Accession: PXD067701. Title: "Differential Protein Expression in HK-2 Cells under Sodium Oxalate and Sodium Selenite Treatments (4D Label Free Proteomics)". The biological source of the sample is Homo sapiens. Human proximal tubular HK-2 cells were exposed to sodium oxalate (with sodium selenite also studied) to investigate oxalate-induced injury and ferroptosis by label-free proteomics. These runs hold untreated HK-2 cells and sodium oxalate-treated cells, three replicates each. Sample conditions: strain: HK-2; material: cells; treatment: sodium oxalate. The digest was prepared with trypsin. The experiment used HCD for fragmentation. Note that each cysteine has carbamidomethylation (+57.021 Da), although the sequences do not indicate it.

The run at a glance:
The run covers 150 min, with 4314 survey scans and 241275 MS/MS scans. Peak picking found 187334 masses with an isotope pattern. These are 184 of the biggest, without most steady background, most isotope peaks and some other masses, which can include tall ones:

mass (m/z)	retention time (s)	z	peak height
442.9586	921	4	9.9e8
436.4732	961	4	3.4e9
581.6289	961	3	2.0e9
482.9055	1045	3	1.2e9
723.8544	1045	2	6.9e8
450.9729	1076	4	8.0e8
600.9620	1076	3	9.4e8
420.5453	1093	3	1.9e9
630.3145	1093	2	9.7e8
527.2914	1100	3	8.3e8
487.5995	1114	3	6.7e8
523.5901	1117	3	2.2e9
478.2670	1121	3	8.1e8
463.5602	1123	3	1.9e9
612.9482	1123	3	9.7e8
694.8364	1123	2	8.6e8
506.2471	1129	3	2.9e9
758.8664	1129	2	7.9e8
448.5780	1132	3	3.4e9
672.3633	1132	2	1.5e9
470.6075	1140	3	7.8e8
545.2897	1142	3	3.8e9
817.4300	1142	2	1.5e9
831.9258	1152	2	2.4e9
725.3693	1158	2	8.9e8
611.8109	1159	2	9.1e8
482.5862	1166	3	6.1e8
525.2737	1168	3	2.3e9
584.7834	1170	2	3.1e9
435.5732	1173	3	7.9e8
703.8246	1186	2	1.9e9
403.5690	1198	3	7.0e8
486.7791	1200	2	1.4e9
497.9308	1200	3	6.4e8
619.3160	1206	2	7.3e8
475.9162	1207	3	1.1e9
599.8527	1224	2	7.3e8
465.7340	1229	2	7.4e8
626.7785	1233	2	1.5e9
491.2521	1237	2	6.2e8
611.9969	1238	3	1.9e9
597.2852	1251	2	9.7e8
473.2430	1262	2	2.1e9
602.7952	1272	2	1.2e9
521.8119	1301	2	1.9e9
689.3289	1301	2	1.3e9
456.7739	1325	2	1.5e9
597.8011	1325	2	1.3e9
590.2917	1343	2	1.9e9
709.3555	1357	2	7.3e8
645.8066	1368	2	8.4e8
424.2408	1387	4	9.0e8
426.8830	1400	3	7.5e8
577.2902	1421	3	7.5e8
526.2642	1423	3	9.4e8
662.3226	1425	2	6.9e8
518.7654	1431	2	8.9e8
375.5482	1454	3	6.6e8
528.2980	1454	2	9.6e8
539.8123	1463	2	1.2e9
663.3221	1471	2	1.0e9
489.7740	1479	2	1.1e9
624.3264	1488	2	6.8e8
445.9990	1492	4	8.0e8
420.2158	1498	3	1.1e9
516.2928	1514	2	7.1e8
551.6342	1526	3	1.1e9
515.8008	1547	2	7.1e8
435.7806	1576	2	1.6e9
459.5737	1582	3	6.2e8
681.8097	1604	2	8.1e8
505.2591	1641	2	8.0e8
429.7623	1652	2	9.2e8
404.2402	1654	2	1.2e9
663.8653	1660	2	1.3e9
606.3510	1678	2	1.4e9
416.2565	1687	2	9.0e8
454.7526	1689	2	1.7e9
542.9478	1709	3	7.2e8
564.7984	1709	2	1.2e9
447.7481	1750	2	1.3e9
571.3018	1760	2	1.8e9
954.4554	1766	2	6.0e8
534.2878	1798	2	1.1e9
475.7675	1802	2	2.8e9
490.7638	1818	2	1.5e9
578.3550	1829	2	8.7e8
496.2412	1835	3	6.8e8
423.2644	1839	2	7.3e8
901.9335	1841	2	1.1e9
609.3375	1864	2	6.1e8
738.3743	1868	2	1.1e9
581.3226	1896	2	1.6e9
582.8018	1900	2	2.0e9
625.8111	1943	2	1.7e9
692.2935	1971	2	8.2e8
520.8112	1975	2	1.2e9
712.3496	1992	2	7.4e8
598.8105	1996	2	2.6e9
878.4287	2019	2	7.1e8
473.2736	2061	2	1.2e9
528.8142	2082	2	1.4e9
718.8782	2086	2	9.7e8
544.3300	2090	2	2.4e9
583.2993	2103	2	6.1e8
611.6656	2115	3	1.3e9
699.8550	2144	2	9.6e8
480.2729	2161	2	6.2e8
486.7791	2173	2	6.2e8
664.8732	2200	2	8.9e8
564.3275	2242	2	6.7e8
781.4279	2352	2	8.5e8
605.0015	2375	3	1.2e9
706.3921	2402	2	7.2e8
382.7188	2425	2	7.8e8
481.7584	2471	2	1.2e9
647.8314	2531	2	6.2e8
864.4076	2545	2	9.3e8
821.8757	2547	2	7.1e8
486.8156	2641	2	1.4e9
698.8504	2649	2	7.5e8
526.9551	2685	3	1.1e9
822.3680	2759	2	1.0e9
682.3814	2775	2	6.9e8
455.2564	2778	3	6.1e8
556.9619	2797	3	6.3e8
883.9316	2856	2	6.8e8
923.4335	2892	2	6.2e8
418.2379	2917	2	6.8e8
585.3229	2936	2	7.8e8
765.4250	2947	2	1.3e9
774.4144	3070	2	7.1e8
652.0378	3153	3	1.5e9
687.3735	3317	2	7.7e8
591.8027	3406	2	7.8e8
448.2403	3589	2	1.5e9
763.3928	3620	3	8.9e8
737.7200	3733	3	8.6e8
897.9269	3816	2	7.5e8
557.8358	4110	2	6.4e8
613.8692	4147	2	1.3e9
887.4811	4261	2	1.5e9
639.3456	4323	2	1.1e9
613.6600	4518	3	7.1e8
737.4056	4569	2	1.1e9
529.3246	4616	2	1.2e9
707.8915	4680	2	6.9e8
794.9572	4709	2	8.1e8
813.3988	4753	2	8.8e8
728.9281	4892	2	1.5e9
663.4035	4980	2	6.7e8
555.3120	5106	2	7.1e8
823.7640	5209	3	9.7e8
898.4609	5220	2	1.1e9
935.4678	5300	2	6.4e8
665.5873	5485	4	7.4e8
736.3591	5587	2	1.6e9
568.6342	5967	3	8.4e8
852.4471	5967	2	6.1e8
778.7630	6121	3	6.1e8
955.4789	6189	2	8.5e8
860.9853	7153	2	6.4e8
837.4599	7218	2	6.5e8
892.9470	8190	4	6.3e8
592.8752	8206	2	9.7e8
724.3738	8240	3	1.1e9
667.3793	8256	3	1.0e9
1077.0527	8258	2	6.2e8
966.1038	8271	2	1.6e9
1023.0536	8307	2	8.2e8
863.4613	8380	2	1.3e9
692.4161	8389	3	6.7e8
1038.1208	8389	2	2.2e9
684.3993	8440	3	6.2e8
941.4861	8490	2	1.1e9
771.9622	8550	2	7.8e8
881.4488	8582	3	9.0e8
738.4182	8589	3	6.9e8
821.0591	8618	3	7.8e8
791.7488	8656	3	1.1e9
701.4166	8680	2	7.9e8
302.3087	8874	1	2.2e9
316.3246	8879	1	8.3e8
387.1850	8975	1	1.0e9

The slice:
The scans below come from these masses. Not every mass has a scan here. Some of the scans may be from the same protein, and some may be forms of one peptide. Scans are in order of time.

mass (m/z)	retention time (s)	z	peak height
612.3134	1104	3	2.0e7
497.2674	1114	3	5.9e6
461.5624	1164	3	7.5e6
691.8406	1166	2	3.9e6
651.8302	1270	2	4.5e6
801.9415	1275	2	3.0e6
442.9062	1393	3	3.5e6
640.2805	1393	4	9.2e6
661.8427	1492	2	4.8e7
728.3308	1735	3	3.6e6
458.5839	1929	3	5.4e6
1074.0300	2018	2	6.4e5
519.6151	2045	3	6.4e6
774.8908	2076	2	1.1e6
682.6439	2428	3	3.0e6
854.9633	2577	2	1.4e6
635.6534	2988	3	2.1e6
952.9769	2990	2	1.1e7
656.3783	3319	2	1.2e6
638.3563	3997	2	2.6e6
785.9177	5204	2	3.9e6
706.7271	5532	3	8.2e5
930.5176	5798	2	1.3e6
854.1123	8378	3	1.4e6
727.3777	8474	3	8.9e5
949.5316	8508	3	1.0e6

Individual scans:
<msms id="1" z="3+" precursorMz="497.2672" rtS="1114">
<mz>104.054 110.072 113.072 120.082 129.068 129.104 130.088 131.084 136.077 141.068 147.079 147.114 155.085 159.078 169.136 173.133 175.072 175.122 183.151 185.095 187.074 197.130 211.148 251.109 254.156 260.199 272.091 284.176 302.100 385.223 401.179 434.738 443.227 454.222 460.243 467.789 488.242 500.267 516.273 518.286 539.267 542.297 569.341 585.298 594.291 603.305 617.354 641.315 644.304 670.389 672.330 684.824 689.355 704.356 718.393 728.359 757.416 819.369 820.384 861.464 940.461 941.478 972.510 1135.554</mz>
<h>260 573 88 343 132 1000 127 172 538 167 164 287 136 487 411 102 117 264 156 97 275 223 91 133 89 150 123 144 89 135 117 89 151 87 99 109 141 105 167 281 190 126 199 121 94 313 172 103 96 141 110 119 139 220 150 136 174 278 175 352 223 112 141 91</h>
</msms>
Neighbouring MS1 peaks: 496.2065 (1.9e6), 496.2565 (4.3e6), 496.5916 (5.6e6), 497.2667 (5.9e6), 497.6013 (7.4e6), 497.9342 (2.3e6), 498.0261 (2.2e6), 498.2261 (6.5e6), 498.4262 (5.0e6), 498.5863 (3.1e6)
Possible identities:
1. TGPVYSQSTALTHK, 99%
From: Cullin-associated NEDD8-dissociated protein 1 (CAND1, Q86VP6)
Explained peaks: 110.072 -> H immonium, 129.104 -> y1-H2O+, 130.088 -> y1-NH3+, 131.084 -> a2+, 136.077 -> Y immonium, 141.068 -> b2-H2O+, 147.114 -> y1+, 159.078 -> b2+, 284.176 -> y2+, 385.223 -> y3+, 434.738 -> y8-NH3++, 569.341 -> y5+, 670.389 -> y6+, 672.330 -> b13++, 757.416 -> y7+, 820.384 -> b8+, 972.510 -> y9+, 1135.554 -> y10+

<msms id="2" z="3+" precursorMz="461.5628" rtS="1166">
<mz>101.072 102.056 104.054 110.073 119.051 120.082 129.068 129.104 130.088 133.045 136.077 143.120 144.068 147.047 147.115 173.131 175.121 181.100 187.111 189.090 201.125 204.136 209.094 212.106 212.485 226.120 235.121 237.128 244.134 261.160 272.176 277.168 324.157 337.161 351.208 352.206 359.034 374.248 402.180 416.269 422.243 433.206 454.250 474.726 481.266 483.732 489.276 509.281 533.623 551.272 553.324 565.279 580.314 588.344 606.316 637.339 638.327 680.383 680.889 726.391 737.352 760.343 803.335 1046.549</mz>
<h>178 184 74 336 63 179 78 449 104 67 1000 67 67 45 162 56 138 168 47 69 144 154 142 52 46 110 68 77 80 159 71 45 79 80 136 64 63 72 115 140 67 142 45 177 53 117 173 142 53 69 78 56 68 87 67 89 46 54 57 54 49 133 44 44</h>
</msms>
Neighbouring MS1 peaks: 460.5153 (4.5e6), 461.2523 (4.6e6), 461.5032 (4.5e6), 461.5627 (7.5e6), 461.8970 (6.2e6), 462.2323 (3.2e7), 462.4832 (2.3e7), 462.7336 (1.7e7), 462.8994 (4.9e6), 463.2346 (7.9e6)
Possible identities:
1. YTHICAGASAFGK, 99%
From: Electron transfer flavoprotein subunit alpha, mitochondrial (ETFA, P13804)
Explained peaks: 110.073 -> H immonium, 120.082 -> F immonium, 129.104 -> y1-H2O+, 130.088 -> y1-NH3+, 133.045 -> C(cam) immonium, 136.077 -> Y immonium, 147.115 -> y1+, 187.111 -> y2-NH3+, 204.136 -> y2+, 237.128 -> a2+, 351.208 -> y3+, 402.180 -> b3+, 422.243 -> y4+, 509.281 -> y5+, 551.272 -> y11-NH3++, 580.314 -> y6+, 637.339 -> y7+

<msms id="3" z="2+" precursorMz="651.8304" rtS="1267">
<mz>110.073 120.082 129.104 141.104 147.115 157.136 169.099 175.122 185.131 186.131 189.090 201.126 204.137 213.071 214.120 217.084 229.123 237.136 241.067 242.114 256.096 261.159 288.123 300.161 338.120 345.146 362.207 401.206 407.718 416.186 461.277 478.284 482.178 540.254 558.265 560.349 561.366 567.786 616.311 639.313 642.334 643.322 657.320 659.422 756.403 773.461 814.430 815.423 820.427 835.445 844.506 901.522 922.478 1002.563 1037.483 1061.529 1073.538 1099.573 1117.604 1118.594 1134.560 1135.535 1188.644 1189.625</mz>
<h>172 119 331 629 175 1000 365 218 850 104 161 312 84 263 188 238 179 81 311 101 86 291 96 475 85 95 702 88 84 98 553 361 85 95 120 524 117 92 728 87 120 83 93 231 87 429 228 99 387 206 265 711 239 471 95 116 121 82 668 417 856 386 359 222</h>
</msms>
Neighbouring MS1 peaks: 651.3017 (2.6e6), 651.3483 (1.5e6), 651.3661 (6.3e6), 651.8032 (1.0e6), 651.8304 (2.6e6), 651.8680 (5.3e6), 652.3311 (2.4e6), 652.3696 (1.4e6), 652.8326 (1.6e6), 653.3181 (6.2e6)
Possible identities:
1. APPDSPVVYSDR, 99%
From: LIM and cysteine-rich domains protein 1 (LMCD1, Q9NZU5)
Explained peaks: 141.104 -> a2+, 169.099 -> b2+, 175.122 -> y1+, 540.254 -> y4+, 567.786 -> y10++, 616.311 -> y11++, 639.313 -> y5+, 643.322 -> parent-NH3++, 835.445 -> y7+, 922.478 -> y8+, 1134.560 -> y10+

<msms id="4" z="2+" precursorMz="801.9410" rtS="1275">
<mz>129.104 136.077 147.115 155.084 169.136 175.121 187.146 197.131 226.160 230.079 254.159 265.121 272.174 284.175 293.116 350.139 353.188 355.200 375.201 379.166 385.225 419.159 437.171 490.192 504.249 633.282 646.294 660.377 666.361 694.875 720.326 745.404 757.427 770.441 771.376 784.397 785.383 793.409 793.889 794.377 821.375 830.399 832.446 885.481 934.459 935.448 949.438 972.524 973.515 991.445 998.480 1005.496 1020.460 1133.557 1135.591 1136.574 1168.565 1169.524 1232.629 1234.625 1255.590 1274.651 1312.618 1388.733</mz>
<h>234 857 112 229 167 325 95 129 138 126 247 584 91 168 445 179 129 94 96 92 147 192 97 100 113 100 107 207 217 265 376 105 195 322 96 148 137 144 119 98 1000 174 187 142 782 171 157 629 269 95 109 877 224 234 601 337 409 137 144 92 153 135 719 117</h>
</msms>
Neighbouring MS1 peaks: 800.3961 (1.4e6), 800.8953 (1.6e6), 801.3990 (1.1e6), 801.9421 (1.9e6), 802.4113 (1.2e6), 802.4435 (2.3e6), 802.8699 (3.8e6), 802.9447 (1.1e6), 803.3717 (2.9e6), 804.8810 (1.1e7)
Compared with scan 1, this peptide measures about 113.09 Da heavier. The peaks in common include that scan's y1+, y2+, y3+, y7+ and y9+.
Possible identities:
1. LTGPVYSQSTALTHK, 99%
From: Cullin-associated NEDD8-dissociated protein 1 (CAND1, Q86VP6)
Explained peaks: 129.104 -> y1-H2O+, 136.077 -> Y immonium, 147.115 -> y1+, 187.146 -> a2+, 197.131 -> b2-H2O+, 284.175 -> y2+, 355.200 -> int. TGPV, 379.166 -> int. YSQ, 385.225 -> y3+, 666.361 -> y12++, 694.875 -> y13++, 745.404 -> y14++, 757.427 -> y7+, 885.481 -> y8+, 972.524 -> y9+, 1135.591 -> y10+, 1388.733 -> y13+

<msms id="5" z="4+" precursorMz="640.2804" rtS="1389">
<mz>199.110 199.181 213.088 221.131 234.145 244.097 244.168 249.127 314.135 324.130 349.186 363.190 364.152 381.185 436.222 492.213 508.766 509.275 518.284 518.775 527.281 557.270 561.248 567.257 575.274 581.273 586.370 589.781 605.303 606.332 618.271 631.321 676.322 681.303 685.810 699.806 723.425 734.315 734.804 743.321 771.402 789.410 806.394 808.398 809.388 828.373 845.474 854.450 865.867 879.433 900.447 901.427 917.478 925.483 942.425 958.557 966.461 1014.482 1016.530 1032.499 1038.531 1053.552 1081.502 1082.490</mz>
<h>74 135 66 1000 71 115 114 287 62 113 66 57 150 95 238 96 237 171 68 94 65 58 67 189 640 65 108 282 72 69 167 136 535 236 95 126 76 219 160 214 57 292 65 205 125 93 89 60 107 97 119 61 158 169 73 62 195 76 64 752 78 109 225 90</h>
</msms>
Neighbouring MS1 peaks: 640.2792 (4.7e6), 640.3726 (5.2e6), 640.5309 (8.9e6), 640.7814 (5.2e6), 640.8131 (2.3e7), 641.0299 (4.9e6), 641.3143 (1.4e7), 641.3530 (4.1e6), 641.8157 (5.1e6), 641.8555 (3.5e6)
Possible identities:
1. GPPSR[Methyl]GGHMDDGGYSMNFNMSSSR, 30%
2. other, 70%
From: RNA-binding motif protein, X chromosome (RBMX, P38159) (or a close relative), if the peptide is right
Explained peaks: 349.186 -> y3+, 436.222 -> y4+, 561.248 -> b11++, 567.257 -> y5+, 618.271 -> b13++, 681.303 -> y6+, 699.806 -> b14++, 734.315 -> b15-H2O++, 734.804 -> b15-NH3++, 743.321 -> b15++, 828.373 -> y7+, 865.867 -> b17++, 942.425 -> y8+

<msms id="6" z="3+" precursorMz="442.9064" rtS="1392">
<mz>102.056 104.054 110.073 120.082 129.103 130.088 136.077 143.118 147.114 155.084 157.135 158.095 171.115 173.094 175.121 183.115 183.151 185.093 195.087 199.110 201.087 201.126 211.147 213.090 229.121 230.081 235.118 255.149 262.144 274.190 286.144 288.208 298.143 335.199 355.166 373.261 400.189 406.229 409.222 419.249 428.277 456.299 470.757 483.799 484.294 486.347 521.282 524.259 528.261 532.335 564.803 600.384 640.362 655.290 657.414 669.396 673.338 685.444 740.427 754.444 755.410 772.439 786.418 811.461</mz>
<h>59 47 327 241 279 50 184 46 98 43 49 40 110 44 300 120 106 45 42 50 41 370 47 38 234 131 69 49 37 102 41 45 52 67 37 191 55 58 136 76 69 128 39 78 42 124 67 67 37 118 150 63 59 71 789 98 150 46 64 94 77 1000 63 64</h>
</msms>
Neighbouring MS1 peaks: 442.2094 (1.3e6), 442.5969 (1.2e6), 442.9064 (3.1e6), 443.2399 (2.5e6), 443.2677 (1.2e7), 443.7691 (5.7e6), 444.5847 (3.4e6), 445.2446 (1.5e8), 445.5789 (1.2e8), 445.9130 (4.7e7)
Possible identities:
1. TPSTEAAHIMLR, 99%
From: Tight junction protein 1 (TJP1, Q07157)
Explained peaks: 102.056 -> E immonium, 104.054 -> M immonium, 110.073 -> H immonium, 158.095 -> y1-NH3+, 171.115 -> a2+, 175.121 -> y1+, 199.110 -> b2+, 286.144 -> b3+, 288.208 -> y2+, 335.199 -> y5++, 406.229 -> y7++, 409.222 -> y11+++, 419.249 -> y3+, 470.757 -> y8++, 521.282 -> y9++, 532.335 -> y4+, 564.803 -> y10++, 669.396 -> y5+, 740.427 -> y6+, 811.461 -> y7+

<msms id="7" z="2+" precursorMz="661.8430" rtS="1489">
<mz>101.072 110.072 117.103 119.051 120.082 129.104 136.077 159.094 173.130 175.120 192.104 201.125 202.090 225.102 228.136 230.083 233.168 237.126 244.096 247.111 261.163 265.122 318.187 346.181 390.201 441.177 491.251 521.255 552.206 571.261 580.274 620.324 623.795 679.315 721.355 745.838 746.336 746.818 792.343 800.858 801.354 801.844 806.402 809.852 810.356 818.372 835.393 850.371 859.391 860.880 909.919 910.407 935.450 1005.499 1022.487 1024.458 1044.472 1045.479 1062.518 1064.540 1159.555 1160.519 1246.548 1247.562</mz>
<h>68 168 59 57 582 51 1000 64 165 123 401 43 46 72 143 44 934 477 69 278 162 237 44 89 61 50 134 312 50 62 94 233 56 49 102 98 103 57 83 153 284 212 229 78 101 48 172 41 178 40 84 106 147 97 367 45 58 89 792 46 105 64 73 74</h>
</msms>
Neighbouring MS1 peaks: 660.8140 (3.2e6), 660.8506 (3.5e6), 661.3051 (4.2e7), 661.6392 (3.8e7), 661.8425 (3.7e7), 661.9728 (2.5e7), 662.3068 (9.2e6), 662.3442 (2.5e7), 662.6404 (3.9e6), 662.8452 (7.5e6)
Possible identities:
1. FIGGLNTETNEK, 80%
2. other, 20%
From: RNA-binding motif protein, X chromosome (RBMX, P38159) (or a close relative), if the peptide is right
Explained peaks: 120.082 -> F immonium, 129.104 -> y1-H2O+, 228.136 -> int. IGG, 233.168 -> a2+, 261.163 -> b2+, 318.187 -> b3+, 390.201 -> y3+, 491.251 -> y4+, 721.355 -> y6+, 818.372 -> y7-NH3+, 835.393 -> y7+, 1005.499 -> y9+, 1045.479 -> y10-NH3+, 1062.518 -> y10+, 1159.555 -> b11-NH3+

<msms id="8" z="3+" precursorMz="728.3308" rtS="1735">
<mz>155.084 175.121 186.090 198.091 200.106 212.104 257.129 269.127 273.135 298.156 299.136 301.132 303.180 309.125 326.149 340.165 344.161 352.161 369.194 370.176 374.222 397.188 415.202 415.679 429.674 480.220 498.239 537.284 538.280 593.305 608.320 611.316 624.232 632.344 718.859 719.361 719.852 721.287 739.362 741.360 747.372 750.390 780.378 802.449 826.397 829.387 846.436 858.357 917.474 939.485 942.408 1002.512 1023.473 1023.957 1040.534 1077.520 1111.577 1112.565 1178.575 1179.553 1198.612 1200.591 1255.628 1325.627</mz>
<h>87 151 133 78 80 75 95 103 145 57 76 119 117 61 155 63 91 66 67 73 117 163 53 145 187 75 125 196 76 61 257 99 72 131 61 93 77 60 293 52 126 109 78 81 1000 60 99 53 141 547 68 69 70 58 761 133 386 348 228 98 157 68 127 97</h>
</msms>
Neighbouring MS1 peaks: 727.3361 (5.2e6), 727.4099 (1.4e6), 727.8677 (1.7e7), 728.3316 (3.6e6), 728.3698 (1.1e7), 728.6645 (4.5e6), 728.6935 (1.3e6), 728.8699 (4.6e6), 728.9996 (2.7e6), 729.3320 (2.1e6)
Possible identities:
1. HYCYPHFTCAVDTENIR, 99%
From: Guanine nucleotide-binding protein G(s) subunit alpha isoforms short (GNAS, P63092) (or a close relative)
Explained peaks: 175.121 -> y1+, 273.135 -> a2+, 301.132 -> b2+, 415.202 -> y7-NH3++, 429.674 -> b6++, 624.232 -> b4+, 632.344 -> y5+, 721.287 -> b5+, 747.372 -> y6+, 780.378 -> y13++, 846.436 -> y7+, 858.357 -> b6+, 917.474 -> y8+, 1023.473 -> y16++, 1077.520 -> y9+, 1178.575 -> y10+, 1325.627 -> y11+
Likely co-fragmented peptide: AGAGSATLSMAYAGAR [z=2] - 200.106 -> b3+, 257.129 -> b4+, 303.180 -> y3+, 344.161 -> b5+, 374.222 -> y4+, 537.284 -> y5+, 608.320 -> y6+, 739.362 -> y7+, 826.397 -> y8+, 939.485 -> y9+, 1040.534 -> y10+, 1111.577 -> y11+, 1255.628 -> y13+

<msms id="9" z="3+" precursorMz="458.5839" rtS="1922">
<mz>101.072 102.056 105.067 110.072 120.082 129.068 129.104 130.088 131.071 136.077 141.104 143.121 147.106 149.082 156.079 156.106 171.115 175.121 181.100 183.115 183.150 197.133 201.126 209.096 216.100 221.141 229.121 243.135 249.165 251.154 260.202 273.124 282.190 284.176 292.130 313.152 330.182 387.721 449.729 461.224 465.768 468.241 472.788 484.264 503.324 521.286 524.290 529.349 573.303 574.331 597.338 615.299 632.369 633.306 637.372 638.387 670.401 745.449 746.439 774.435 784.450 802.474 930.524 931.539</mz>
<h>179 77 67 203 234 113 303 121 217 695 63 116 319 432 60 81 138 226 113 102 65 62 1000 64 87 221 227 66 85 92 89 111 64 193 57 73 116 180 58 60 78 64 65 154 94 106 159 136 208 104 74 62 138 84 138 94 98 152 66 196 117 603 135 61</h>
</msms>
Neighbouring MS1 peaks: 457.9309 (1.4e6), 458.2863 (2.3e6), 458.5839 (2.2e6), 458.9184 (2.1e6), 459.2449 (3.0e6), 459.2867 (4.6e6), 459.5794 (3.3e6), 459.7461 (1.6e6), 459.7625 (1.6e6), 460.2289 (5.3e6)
Possible identities:
1. DISQGVHISVYR, 99%
From: U4/U6 small nuclear ribonucleoprotein Prp3 (PRPF3, O43395)
Explained peaks: 101.072 -> Q immonium, 110.072 -> H immonium, 136.077 -> Y immonium, 175.121 -> y1+, 201.126 -> a2+, 229.121 -> b2+, 273.124 -> int. SQG, 387.721 -> y6++, 465.768 -> y8++, 521.286 -> y9-NH3++, 524.290 -> y4+, 637.372 -> y5+, 774.435 -> y6+, 930.524 -> y8+

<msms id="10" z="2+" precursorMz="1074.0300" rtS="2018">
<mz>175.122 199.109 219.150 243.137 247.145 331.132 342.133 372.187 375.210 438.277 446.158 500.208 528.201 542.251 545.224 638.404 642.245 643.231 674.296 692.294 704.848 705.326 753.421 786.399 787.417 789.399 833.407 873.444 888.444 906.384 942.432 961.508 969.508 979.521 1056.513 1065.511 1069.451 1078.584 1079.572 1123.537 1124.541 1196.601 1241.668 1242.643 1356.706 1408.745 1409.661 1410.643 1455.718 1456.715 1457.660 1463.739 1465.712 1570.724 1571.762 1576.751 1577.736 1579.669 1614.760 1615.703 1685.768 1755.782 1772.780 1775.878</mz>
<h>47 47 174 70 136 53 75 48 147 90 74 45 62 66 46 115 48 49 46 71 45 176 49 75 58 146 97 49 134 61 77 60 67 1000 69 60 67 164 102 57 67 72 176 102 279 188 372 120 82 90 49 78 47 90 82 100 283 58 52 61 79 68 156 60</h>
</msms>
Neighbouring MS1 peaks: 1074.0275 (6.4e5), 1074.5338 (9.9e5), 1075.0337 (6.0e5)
Possible identities: no confident match

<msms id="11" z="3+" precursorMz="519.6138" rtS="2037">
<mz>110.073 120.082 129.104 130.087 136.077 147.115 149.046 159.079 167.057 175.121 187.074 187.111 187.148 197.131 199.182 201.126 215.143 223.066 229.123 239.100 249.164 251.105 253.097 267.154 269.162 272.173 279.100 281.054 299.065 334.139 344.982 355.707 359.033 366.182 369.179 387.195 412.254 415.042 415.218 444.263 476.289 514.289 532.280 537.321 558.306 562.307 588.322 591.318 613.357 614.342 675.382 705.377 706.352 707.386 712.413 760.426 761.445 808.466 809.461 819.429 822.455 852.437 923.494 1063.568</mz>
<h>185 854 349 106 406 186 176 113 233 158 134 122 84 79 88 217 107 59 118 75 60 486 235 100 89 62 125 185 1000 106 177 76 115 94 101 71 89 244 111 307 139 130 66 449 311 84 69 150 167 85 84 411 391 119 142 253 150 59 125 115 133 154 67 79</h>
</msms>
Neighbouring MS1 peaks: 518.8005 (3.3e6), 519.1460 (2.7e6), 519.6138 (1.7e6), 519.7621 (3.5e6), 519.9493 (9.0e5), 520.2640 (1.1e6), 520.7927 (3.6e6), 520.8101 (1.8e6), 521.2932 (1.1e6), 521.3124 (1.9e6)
Possible identities:
1. DHLKPFLDDSTLR, 95%
From: U4/U6 small nuclear ribonucleoprotein Prp3 (PRPF3, O43395)
Explained peaks: 110.073 -> H immonium, 120.082 -> F immonium, 175.121 -> y1+, 253.097 -> b2+, 366.182 -> b3+, 476.289 -> y4+, 532.280 -> y9++, 591.318 -> y5+, 706.352 -> y6+, 819.429 -> y7+, 1063.568 -> y9+

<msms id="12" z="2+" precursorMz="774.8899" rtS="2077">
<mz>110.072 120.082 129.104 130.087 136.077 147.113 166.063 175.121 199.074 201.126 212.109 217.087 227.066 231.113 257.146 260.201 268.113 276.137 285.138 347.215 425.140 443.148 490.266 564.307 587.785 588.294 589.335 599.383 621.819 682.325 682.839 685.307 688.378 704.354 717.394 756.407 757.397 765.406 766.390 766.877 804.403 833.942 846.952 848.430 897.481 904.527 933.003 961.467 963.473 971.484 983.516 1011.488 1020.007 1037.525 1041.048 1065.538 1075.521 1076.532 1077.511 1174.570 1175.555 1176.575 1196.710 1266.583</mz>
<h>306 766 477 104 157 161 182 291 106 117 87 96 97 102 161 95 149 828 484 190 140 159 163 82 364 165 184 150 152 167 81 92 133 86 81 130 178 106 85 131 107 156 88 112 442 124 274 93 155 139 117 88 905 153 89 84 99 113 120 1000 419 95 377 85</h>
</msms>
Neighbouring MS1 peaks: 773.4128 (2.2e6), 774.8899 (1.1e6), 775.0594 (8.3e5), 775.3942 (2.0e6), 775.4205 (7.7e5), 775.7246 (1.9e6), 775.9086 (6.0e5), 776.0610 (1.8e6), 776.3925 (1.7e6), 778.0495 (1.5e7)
Possible identities:
1. AGFVPNDMQVGQTGK, 99%
From: Electron transfer flavoprotein subunit alpha, mitochondrial (ETFA, P13804)
Explained peaks: 120.082 -> F immonium, 129.104 -> y1-H2O+, 130.087 -> y1-NH3+, 147.113 -> y1+, 276.137 -> b3+, 490.266 -> y5+, 587.785 -> y11++, 589.335 -> y6+, 685.307 -> int. PNDMQV, 717.394 -> y7+, 848.430 -> y8+, 963.473 -> y9+, 1077.511 -> y10+, 1174.570 -> y11+

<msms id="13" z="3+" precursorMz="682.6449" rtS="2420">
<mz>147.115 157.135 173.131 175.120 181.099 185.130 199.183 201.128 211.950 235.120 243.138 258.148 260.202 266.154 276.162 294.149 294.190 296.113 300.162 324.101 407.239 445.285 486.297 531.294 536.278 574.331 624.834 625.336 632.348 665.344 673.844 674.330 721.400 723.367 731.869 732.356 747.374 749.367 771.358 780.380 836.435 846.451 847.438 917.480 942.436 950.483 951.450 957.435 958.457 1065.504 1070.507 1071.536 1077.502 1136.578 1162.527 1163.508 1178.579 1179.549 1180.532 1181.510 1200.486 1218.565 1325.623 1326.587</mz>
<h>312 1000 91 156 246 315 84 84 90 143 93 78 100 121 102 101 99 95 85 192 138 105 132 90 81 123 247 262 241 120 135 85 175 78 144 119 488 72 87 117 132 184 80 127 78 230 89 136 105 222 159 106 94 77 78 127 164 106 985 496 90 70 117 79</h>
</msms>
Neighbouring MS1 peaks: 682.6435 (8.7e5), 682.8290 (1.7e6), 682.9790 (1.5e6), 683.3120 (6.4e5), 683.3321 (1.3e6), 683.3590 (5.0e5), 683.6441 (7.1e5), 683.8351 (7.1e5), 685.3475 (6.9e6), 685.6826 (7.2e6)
Compared with scan 8, this peptide measures about 137.06 Da lighter. Shared peaks include scan 8's y5+, y6+, y7+, y8+, y9+, y10+, y11+ and y13++.
Possible identities:
1. YCYPHFTCAVDTENIR, 99%
From: Guanine nucleotide-binding protein G(s) subunit alpha isoforms short (GNAS, P63092) (or a close relative)
Explained peaks: 175.120 -> y1+, 266.154 -> y4++, 296.113 -> a2+, 324.101 -> b2+, 531.294 -> y4+, 632.348 -> y5+, 747.374 -> y6+, 771.358 -> y13-H2O++, 780.380 -> y13++, 846.451 -> y7+, 917.480 -> y8+, 1077.502 -> y9+, 1178.579 -> y10+, 1200.486 -> b9+, 1325.623 -> y11+

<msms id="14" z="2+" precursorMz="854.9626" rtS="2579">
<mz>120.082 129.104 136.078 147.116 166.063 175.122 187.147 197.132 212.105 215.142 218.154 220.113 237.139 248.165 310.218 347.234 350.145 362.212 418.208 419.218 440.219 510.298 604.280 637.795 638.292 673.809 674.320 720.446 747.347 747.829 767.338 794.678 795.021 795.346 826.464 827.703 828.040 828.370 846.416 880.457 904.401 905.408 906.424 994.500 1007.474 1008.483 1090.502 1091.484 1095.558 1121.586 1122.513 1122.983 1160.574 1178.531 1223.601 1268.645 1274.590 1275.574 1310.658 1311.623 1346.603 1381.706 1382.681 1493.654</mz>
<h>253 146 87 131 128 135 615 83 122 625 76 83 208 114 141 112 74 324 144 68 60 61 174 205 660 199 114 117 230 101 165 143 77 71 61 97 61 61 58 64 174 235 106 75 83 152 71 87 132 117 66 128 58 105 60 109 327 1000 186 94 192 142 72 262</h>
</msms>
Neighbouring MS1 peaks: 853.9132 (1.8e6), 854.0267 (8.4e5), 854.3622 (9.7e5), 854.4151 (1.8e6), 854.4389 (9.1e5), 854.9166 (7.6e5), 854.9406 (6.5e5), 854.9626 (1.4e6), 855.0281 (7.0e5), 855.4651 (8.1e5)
Possible identities:
1. ITIASQTNCPLYVTK, 99%
From: Dihydropyrimidinase-related protein 3 (DPYSL3, Q14195)
Explained peaks: 129.104 -> y1-H2O+, 136.078 -> Y immonium, 147.116 -> y1+, 187.147 -> a2+, 197.132 -> b2-H2O+, 215.142 -> b2+, 248.165 -> y2+, 310.218 -> b3-H2O+, 347.234 -> y3+, 510.298 -> y4+, 720.446 -> y6+, 880.457 -> y7+, 994.500 -> y8+, 1095.558 -> y9+, 1223.601 -> y10+, 1310.658 -> y11+, 1381.706 -> y12+

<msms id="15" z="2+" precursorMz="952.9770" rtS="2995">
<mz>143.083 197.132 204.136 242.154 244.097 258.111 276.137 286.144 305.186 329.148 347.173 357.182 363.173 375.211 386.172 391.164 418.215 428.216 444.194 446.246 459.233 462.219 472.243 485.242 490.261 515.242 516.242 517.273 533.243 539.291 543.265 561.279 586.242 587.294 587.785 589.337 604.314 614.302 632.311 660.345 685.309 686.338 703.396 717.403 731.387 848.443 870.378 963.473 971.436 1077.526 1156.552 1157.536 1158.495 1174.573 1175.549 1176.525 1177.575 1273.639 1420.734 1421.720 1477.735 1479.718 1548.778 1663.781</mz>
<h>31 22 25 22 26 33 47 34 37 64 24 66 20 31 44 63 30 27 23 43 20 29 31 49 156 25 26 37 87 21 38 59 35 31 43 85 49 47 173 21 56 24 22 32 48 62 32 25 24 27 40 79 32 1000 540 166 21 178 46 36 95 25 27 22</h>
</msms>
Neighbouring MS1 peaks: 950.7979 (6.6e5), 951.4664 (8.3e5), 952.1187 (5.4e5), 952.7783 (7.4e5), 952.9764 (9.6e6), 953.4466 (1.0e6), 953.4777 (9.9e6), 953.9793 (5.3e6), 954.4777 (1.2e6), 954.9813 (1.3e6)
Relative to scan 12, this peptide measures about 356.17 Da heavier. The peaks in common include scan 12's y5+, y6+, y7+, y8+, y9+, y10+, y11+ and y11++. Shifted by that mass: that scan's b3+ to 632.311 (b7+ here).
Possible identities:
1. AAVDAGFVPNDMQVGQTGK, 99%
From: Electron transfer flavoprotein subunit alpha, mitochondrial (ETFA, P13804)
Explained peaks: 143.083 -> b2+, 197.132 -> int. VP, 204.136 -> y2+, 242.154 -> b3+, 244.097 -> int. DAG, 276.137 -> int. AGF, 286.144 -> int. AVD, 305.186 -> y3+, 357.182 -> b4+, 391.164 -> int. DAGF, 428.216 -> b5+, 485.242 -> b6+, 490.261 -> y5+, 587.785 -> y11++, 589.337 -> y6+, 604.314 -> a7+, 614.302 -> b7-H2O+, 632.311 -> b7+, 685.309 -> int. PNDMQV, 717.403 -> y7+, 731.387 -> b8+, 848.443 -> y8+, 963.473 -> y9+, 1077.526 -> y10+, 1156.552 -> y11-H2O+, 1157.536 -> y11-NH3+, 1174.573 -> y11+, 1273.639 -> y12+, 1420.734 -> y13+, 1477.735 -> y14+, 1548.778 -> y15+, 1663.781 -> y16+

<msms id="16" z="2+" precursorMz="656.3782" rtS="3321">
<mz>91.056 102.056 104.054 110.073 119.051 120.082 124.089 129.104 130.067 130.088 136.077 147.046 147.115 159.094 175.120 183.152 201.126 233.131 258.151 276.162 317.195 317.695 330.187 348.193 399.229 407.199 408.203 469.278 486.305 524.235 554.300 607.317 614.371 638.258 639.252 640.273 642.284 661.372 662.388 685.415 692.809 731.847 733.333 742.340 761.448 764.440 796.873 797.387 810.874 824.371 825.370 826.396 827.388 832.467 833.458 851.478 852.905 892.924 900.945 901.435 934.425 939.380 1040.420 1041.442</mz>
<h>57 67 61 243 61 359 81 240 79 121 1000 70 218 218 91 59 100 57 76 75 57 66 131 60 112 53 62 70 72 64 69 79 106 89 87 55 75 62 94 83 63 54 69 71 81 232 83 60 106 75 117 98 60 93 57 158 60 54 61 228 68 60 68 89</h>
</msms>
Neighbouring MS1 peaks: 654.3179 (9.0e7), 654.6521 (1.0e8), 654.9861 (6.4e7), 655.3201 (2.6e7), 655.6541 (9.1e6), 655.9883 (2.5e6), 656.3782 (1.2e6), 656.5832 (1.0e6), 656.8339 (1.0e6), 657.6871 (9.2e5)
Possible identities:
1. LSFISPPTPQPK, 99%
From: U4/U6 small nuclear ribonucleoprotein Prp3 (PRPF3, O43395)
Explained peaks: 120.082 -> F immonium, 129.104 -> y1-H2O+, 130.088 -> y1-NH3+, 147.115 -> y1+, 201.126 -> b2+, 330.187 -> b3-H2O+, 348.193 -> b3+, 469.278 -> y4+, 764.440 -> y7+, 833.458 -> y8-H2O+, 851.478 -> y8+

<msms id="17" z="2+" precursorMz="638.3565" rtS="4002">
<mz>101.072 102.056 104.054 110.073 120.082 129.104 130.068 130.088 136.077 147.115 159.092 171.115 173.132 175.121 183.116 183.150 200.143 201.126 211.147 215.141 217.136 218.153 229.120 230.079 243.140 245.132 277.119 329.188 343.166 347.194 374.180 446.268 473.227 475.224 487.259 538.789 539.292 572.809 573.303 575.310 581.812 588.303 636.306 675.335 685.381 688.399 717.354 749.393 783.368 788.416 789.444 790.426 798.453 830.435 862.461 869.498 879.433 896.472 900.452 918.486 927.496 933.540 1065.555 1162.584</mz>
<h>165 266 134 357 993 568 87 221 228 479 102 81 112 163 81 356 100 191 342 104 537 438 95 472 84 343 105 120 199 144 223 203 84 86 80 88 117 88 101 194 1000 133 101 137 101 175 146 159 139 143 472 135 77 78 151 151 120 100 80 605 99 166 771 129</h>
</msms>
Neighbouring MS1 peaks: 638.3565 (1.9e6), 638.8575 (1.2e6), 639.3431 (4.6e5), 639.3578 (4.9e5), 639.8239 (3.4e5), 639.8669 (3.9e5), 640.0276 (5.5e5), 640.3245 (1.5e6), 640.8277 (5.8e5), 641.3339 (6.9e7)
Possible identities:
1. LPFETLEVEAK, 99%
From: Large ribosomal subunit protein mL39 (MRPL39, Q9NYK5)
Explained peaks: 102.056 -> E immonium, 120.082 -> F immonium, 129.104 -> y1-H2O+, 130.088 -> y1-NH3+, 147.115 -> y1+, 183.150 -> a2+, 200.143 -> y2-H2O+, 201.126 -> y2-NH3+, 211.147 -> b2+, 215.141 -> int. TL, 217.136 -> int. PF-CO, 218.153 -> y2+, 229.120 -> int. EV, 245.132 -> int. PF, 277.119 -> int. FE, 329.188 -> y3-H2O+, 347.194 -> y3+, 446.268 -> y4+, 473.227 -> int. ETLE, 475.224 -> int. PFET, 487.259 -> b4+, 572.809 -> y10-H2O++, 573.303 -> y10-NH3++, 575.310 -> y5+, 581.812 -> y10++, 588.303 -> b5+, 688.399 -> y6+, 717.354 -> int. PFETLE, 789.444 -> y7+, 830.435 -> b7+, 918.486 -> y8+, 1065.555 -> y9+, 1162.584 -> y10+

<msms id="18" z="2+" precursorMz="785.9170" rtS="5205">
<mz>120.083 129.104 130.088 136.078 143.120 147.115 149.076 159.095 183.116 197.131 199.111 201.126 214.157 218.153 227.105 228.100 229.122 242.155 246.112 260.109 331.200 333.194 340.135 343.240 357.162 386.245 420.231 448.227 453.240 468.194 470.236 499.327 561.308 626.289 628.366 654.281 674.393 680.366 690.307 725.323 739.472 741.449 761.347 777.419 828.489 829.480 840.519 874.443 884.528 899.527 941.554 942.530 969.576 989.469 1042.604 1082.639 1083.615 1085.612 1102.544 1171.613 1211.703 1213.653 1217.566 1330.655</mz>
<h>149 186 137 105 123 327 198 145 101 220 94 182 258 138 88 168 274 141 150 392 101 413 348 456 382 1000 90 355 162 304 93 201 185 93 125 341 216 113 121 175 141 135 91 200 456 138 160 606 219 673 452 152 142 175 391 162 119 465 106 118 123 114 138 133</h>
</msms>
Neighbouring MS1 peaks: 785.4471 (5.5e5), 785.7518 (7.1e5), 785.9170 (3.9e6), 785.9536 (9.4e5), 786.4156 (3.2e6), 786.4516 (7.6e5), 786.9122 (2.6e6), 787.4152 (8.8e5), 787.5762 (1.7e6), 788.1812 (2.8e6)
Possible identities:
1. EPMQWASLELPAAK, 90%
From: Cysteine and histidine-rich domain-containing protein 1 (CHORDC1, Q9UHD1)
Explained peaks: 129.104 -> y1-H2O+, 130.088 -> y1-NH3+, 147.115 -> y1+, 159.095 -> W immonium, 199.111 -> a2+, 201.126 -> y2-NH3+, 218.153 -> y2+, 227.105 -> b2+, 340.135 -> b3-H2O+, 357.162 -> int. PMQ, 386.245 -> y4+, 468.194 -> b4-H2O+, 499.327 -> y5+, 628.366 -> y6+, 654.281 -> b5-H2O+, 725.323 -> b6-H2O+, 741.449 -> y7+, 828.489 -> y8+, 899.527 -> y9+, 1085.612 -> y10+, 1213.653 -> y11+

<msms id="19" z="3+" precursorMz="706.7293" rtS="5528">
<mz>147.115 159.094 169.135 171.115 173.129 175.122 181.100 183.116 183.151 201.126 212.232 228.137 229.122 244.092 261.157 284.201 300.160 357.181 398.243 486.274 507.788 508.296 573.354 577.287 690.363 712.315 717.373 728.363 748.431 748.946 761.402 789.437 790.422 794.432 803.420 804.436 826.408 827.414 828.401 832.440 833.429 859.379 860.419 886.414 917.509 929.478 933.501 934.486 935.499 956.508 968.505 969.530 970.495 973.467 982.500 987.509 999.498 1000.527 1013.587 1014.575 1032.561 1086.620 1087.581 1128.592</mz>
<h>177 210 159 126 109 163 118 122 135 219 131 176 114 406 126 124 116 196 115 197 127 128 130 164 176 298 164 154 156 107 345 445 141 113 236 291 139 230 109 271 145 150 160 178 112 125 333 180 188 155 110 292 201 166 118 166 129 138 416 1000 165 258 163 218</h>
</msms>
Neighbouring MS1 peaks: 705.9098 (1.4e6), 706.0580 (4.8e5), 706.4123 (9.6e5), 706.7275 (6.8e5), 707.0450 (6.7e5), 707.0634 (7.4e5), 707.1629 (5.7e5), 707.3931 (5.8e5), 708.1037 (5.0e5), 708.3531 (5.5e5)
Possible identities:
1. RVLGFSEPTVVTAALNCVGK, 90%
From: U4/U6 small nuclear ribonucleoprotein Prp3 (PRPF3, O43395)
Explained peaks: 147.115 -> y1+, 573.354 -> b5+, 577.287 -> y5+, 690.363 -> y6+, 761.402 -> y7+, 789.437 -> b7+, 832.440 -> y8+, 933.501 -> y9+, 969.530 -> b9-H2O+, 970.495 -> b9-NH3+, 1032.561 -> y10+, 1086.620 -> b10+

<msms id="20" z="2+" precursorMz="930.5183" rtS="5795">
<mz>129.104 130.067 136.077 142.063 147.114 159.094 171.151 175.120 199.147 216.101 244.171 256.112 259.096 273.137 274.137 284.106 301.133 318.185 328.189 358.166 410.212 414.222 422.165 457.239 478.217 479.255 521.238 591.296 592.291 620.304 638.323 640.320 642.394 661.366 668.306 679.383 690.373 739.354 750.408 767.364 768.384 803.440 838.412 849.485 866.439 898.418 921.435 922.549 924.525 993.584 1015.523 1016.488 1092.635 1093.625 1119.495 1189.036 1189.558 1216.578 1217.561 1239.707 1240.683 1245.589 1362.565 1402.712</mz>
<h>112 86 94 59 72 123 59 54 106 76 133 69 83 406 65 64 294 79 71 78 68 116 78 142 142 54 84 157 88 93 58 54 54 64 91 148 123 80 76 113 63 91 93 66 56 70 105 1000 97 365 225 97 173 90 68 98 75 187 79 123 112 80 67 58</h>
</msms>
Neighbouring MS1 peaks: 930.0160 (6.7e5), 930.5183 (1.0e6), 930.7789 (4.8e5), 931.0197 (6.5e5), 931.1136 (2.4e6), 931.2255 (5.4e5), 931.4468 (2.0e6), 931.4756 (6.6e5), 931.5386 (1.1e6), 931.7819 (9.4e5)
Possible identities: none found

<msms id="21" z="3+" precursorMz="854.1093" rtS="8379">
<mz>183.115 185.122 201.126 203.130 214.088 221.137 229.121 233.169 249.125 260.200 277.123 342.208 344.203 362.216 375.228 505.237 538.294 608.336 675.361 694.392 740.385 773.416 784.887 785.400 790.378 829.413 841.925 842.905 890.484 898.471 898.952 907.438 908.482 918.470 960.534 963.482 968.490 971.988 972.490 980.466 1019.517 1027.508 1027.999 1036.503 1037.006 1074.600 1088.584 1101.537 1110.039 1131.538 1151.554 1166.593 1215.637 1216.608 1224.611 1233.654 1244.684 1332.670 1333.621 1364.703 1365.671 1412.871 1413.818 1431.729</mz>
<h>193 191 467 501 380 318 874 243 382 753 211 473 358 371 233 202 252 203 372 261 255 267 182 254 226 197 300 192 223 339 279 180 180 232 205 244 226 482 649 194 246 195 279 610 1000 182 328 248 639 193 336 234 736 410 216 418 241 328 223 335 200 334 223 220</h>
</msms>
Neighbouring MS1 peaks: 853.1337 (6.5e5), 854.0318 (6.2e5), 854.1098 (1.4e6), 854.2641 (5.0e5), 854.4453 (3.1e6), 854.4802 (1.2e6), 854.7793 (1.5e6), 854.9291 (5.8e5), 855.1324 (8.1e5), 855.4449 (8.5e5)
Possible identities:
1. LDIFEFLNHVEDGLKDHYDIK, 99%
From: Cullin-associated NEDD8-dissociated protein 1 (CAND1, Q86VP6)
Explained peaks: 201.126 -> a2+, 229.121 -> b2+, 260.200 -> y2+, 342.208 -> b3+, 375.228 -> y3+, 505.237 -> int. DIFE, 538.294 -> y4+, 675.361 -> y5+, 784.887 -> y13++, 790.378 -> y6+, 841.925 -> y14++, 898.471 -> y15++, 918.470 -> y7+, 963.482 -> y16-NH3++, 971.988 -> y16++, 972.490 -> y16++ M+1, 1027.508 -> y17-H2O++, 1027.999 -> y17-NH3++, 1036.503 -> y17++, 1037.006 -> y17++ M+1, 1088.584 -> y9+, 1101.537 -> y18-NH3++, 1110.039 -> y18++, 1166.593 -> y19++, 1332.670 -> y11+, 1431.729 -> y12+

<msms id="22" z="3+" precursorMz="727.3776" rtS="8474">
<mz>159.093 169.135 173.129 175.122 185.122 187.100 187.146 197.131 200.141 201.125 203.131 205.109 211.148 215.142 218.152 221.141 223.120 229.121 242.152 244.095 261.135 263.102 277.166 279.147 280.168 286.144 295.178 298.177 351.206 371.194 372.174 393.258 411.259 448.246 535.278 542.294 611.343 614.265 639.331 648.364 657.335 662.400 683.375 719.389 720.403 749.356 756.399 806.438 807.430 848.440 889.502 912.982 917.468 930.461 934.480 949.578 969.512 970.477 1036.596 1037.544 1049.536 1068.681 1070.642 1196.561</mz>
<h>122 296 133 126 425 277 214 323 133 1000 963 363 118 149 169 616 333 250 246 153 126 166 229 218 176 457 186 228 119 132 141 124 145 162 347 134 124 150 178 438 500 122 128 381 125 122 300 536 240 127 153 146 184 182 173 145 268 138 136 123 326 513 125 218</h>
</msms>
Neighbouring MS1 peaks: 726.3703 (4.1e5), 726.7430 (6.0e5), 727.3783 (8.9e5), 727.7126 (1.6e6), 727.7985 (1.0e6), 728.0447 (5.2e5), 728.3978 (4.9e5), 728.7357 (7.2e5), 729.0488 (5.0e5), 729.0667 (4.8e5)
Possible identities:
1. DIPVTIMDVFDQSALSTEAK, 90%
From: Maspardin (SPG21, Q9NZD8)
Explained peaks: 200.141 -> y2-H2O+, 201.125 -> a2+, 218.152 -> y2+, 229.121 -> b2+, 298.177 -> a3+, 448.246 -> y4+, 535.278 -> y5+, 639.331 -> y12-H2O++, 648.364 -> y6+, 657.335 -> int. PVTIMD, 806.438 -> y8+, 917.468 -> y9-NH3+

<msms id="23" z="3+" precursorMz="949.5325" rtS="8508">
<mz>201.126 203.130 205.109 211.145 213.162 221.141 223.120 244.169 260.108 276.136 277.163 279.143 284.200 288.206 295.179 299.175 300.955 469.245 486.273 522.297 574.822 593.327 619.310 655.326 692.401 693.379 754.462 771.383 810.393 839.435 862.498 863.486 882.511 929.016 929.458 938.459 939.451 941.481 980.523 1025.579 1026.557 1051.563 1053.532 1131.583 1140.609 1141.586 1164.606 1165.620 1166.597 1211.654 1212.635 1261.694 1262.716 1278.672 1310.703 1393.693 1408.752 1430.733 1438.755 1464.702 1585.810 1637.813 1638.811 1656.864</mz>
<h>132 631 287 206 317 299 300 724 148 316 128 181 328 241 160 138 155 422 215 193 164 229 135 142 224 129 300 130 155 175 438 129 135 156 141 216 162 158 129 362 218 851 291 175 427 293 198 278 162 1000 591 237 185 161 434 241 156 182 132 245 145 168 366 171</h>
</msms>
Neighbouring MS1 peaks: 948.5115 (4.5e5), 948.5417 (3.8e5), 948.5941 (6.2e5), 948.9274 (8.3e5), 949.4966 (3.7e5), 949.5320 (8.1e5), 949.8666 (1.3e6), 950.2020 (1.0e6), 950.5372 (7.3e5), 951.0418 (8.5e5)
Possible identities:
1. IVAINKDPEAPIFQVADYGIVADLFK, 99%
From: Electron transfer flavoprotein subunit alpha, mitochondrial (ETFA, P13804)
Explained peaks: 213.162 -> b2+, 284.200 -> b3+, 299.175 -> int. AIN, 486.273 -> int. PIFQ, 522.297 -> y4+, 574.822 -> b11++, 593.327 -> y5+, 692.401 -> y6+, 862.498 -> y8+, 980.523 -> b9+, 1025.579 -> y9+, 1051.563 -> b10+, 1131.583 -> b11-NH3+, 1140.609 -> y10+, 1211.654 -> y11+, 1261.694 -> b12+, 1310.703 -> y12+, 1438.755 -> y13+, 1585.810 -> y14+

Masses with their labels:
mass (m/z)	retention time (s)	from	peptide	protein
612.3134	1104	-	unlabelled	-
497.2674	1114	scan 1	TGPVYSQSTALTHK	CAND1
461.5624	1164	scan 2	YTHICAGASAFGK	ETFA
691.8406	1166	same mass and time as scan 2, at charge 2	YTHICAGASAFGK	ETFA
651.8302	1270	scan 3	APPDSPVVYSDR	LMCD1
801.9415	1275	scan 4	LTGPVYSQSTALTHK	CAND1
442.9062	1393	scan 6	TPSTEAAHIMLR	TJP1
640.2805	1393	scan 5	GPPSR[Methyl]GGHMDDGGYSMNFNMSSSR (only a guess)	RBMX (or a close relative), if the peptide is right
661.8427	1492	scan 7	FIGGLNTETNEK (uncertain)	RBMX (or a close relative), if the peptide is right
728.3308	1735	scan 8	HYCYPHFTCAVDTENIR	GNAS (or a close relative)
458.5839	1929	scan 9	DISQGVHISVYR	PRPF3
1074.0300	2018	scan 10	unlabelled	-
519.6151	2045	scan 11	DHLKPFLDDSTLR	PRPF3
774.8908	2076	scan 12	AGFVPNDMQVGQTGK	ETFA
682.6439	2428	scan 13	YCYPHFTCAVDTENIR	GNAS (or a close relative)
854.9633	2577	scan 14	ITIASQTNCPLYVTK	DPYSL3
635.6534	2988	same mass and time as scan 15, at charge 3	AAVDAGFVPNDMQVGQTGK	ETFA
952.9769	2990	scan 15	AAVDAGFVPNDMQVGQTGK	ETFA
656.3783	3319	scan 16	LSFISPPTPQPK	PRPF3
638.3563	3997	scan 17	LPFETLEVEAK	MRPL39
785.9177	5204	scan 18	EPMQWASLELPAAK	CHORDC1
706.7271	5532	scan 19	RVLGFSEPTVVTAALNCVGK	PRPF3
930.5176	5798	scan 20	unlabelled	-
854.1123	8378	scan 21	LDIFEFLNHVEDGLKDHYDIK	CAND1
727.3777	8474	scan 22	DIPVTIMDVFDQSALSTEAK	SPG21
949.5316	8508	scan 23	IVAINKDPEAPIFQVADYGIVADLFK	ETFA

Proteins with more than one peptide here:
- Scans 1, 4 and 21: 3 peptides of Cullin-associated NEDD8-dissociated protein 1 (CAND1, Q86VP6). These scans cover residues 779-793 and 1100-1120 of its 1230 residues.
- Scans 2, 12, 15 and 23: 4 peptides of Electron transfer flavoprotein subunit alpha, mitochondrial (ETFA, P13804). These scans cover residues 105-117, 250-268 and 296-321 of its 333 residues.
- Scans 8 and 13: 2 peptides of Guanine nucleotide-binding protein G(s) subunit alpha isoforms short (GNAS, P63092). These scans cover residues 357-373 of its 394 residues. Each could also come from a close relative.
- Scans 9, 11, 16 and 19: 4 peptides of U4/U6 small nuclear ribonucleoprotein Prp3 (PRPF3, O43395). These scans cover residues 21-40, 49-61, 160-171 and 536-547 of its 683 residues.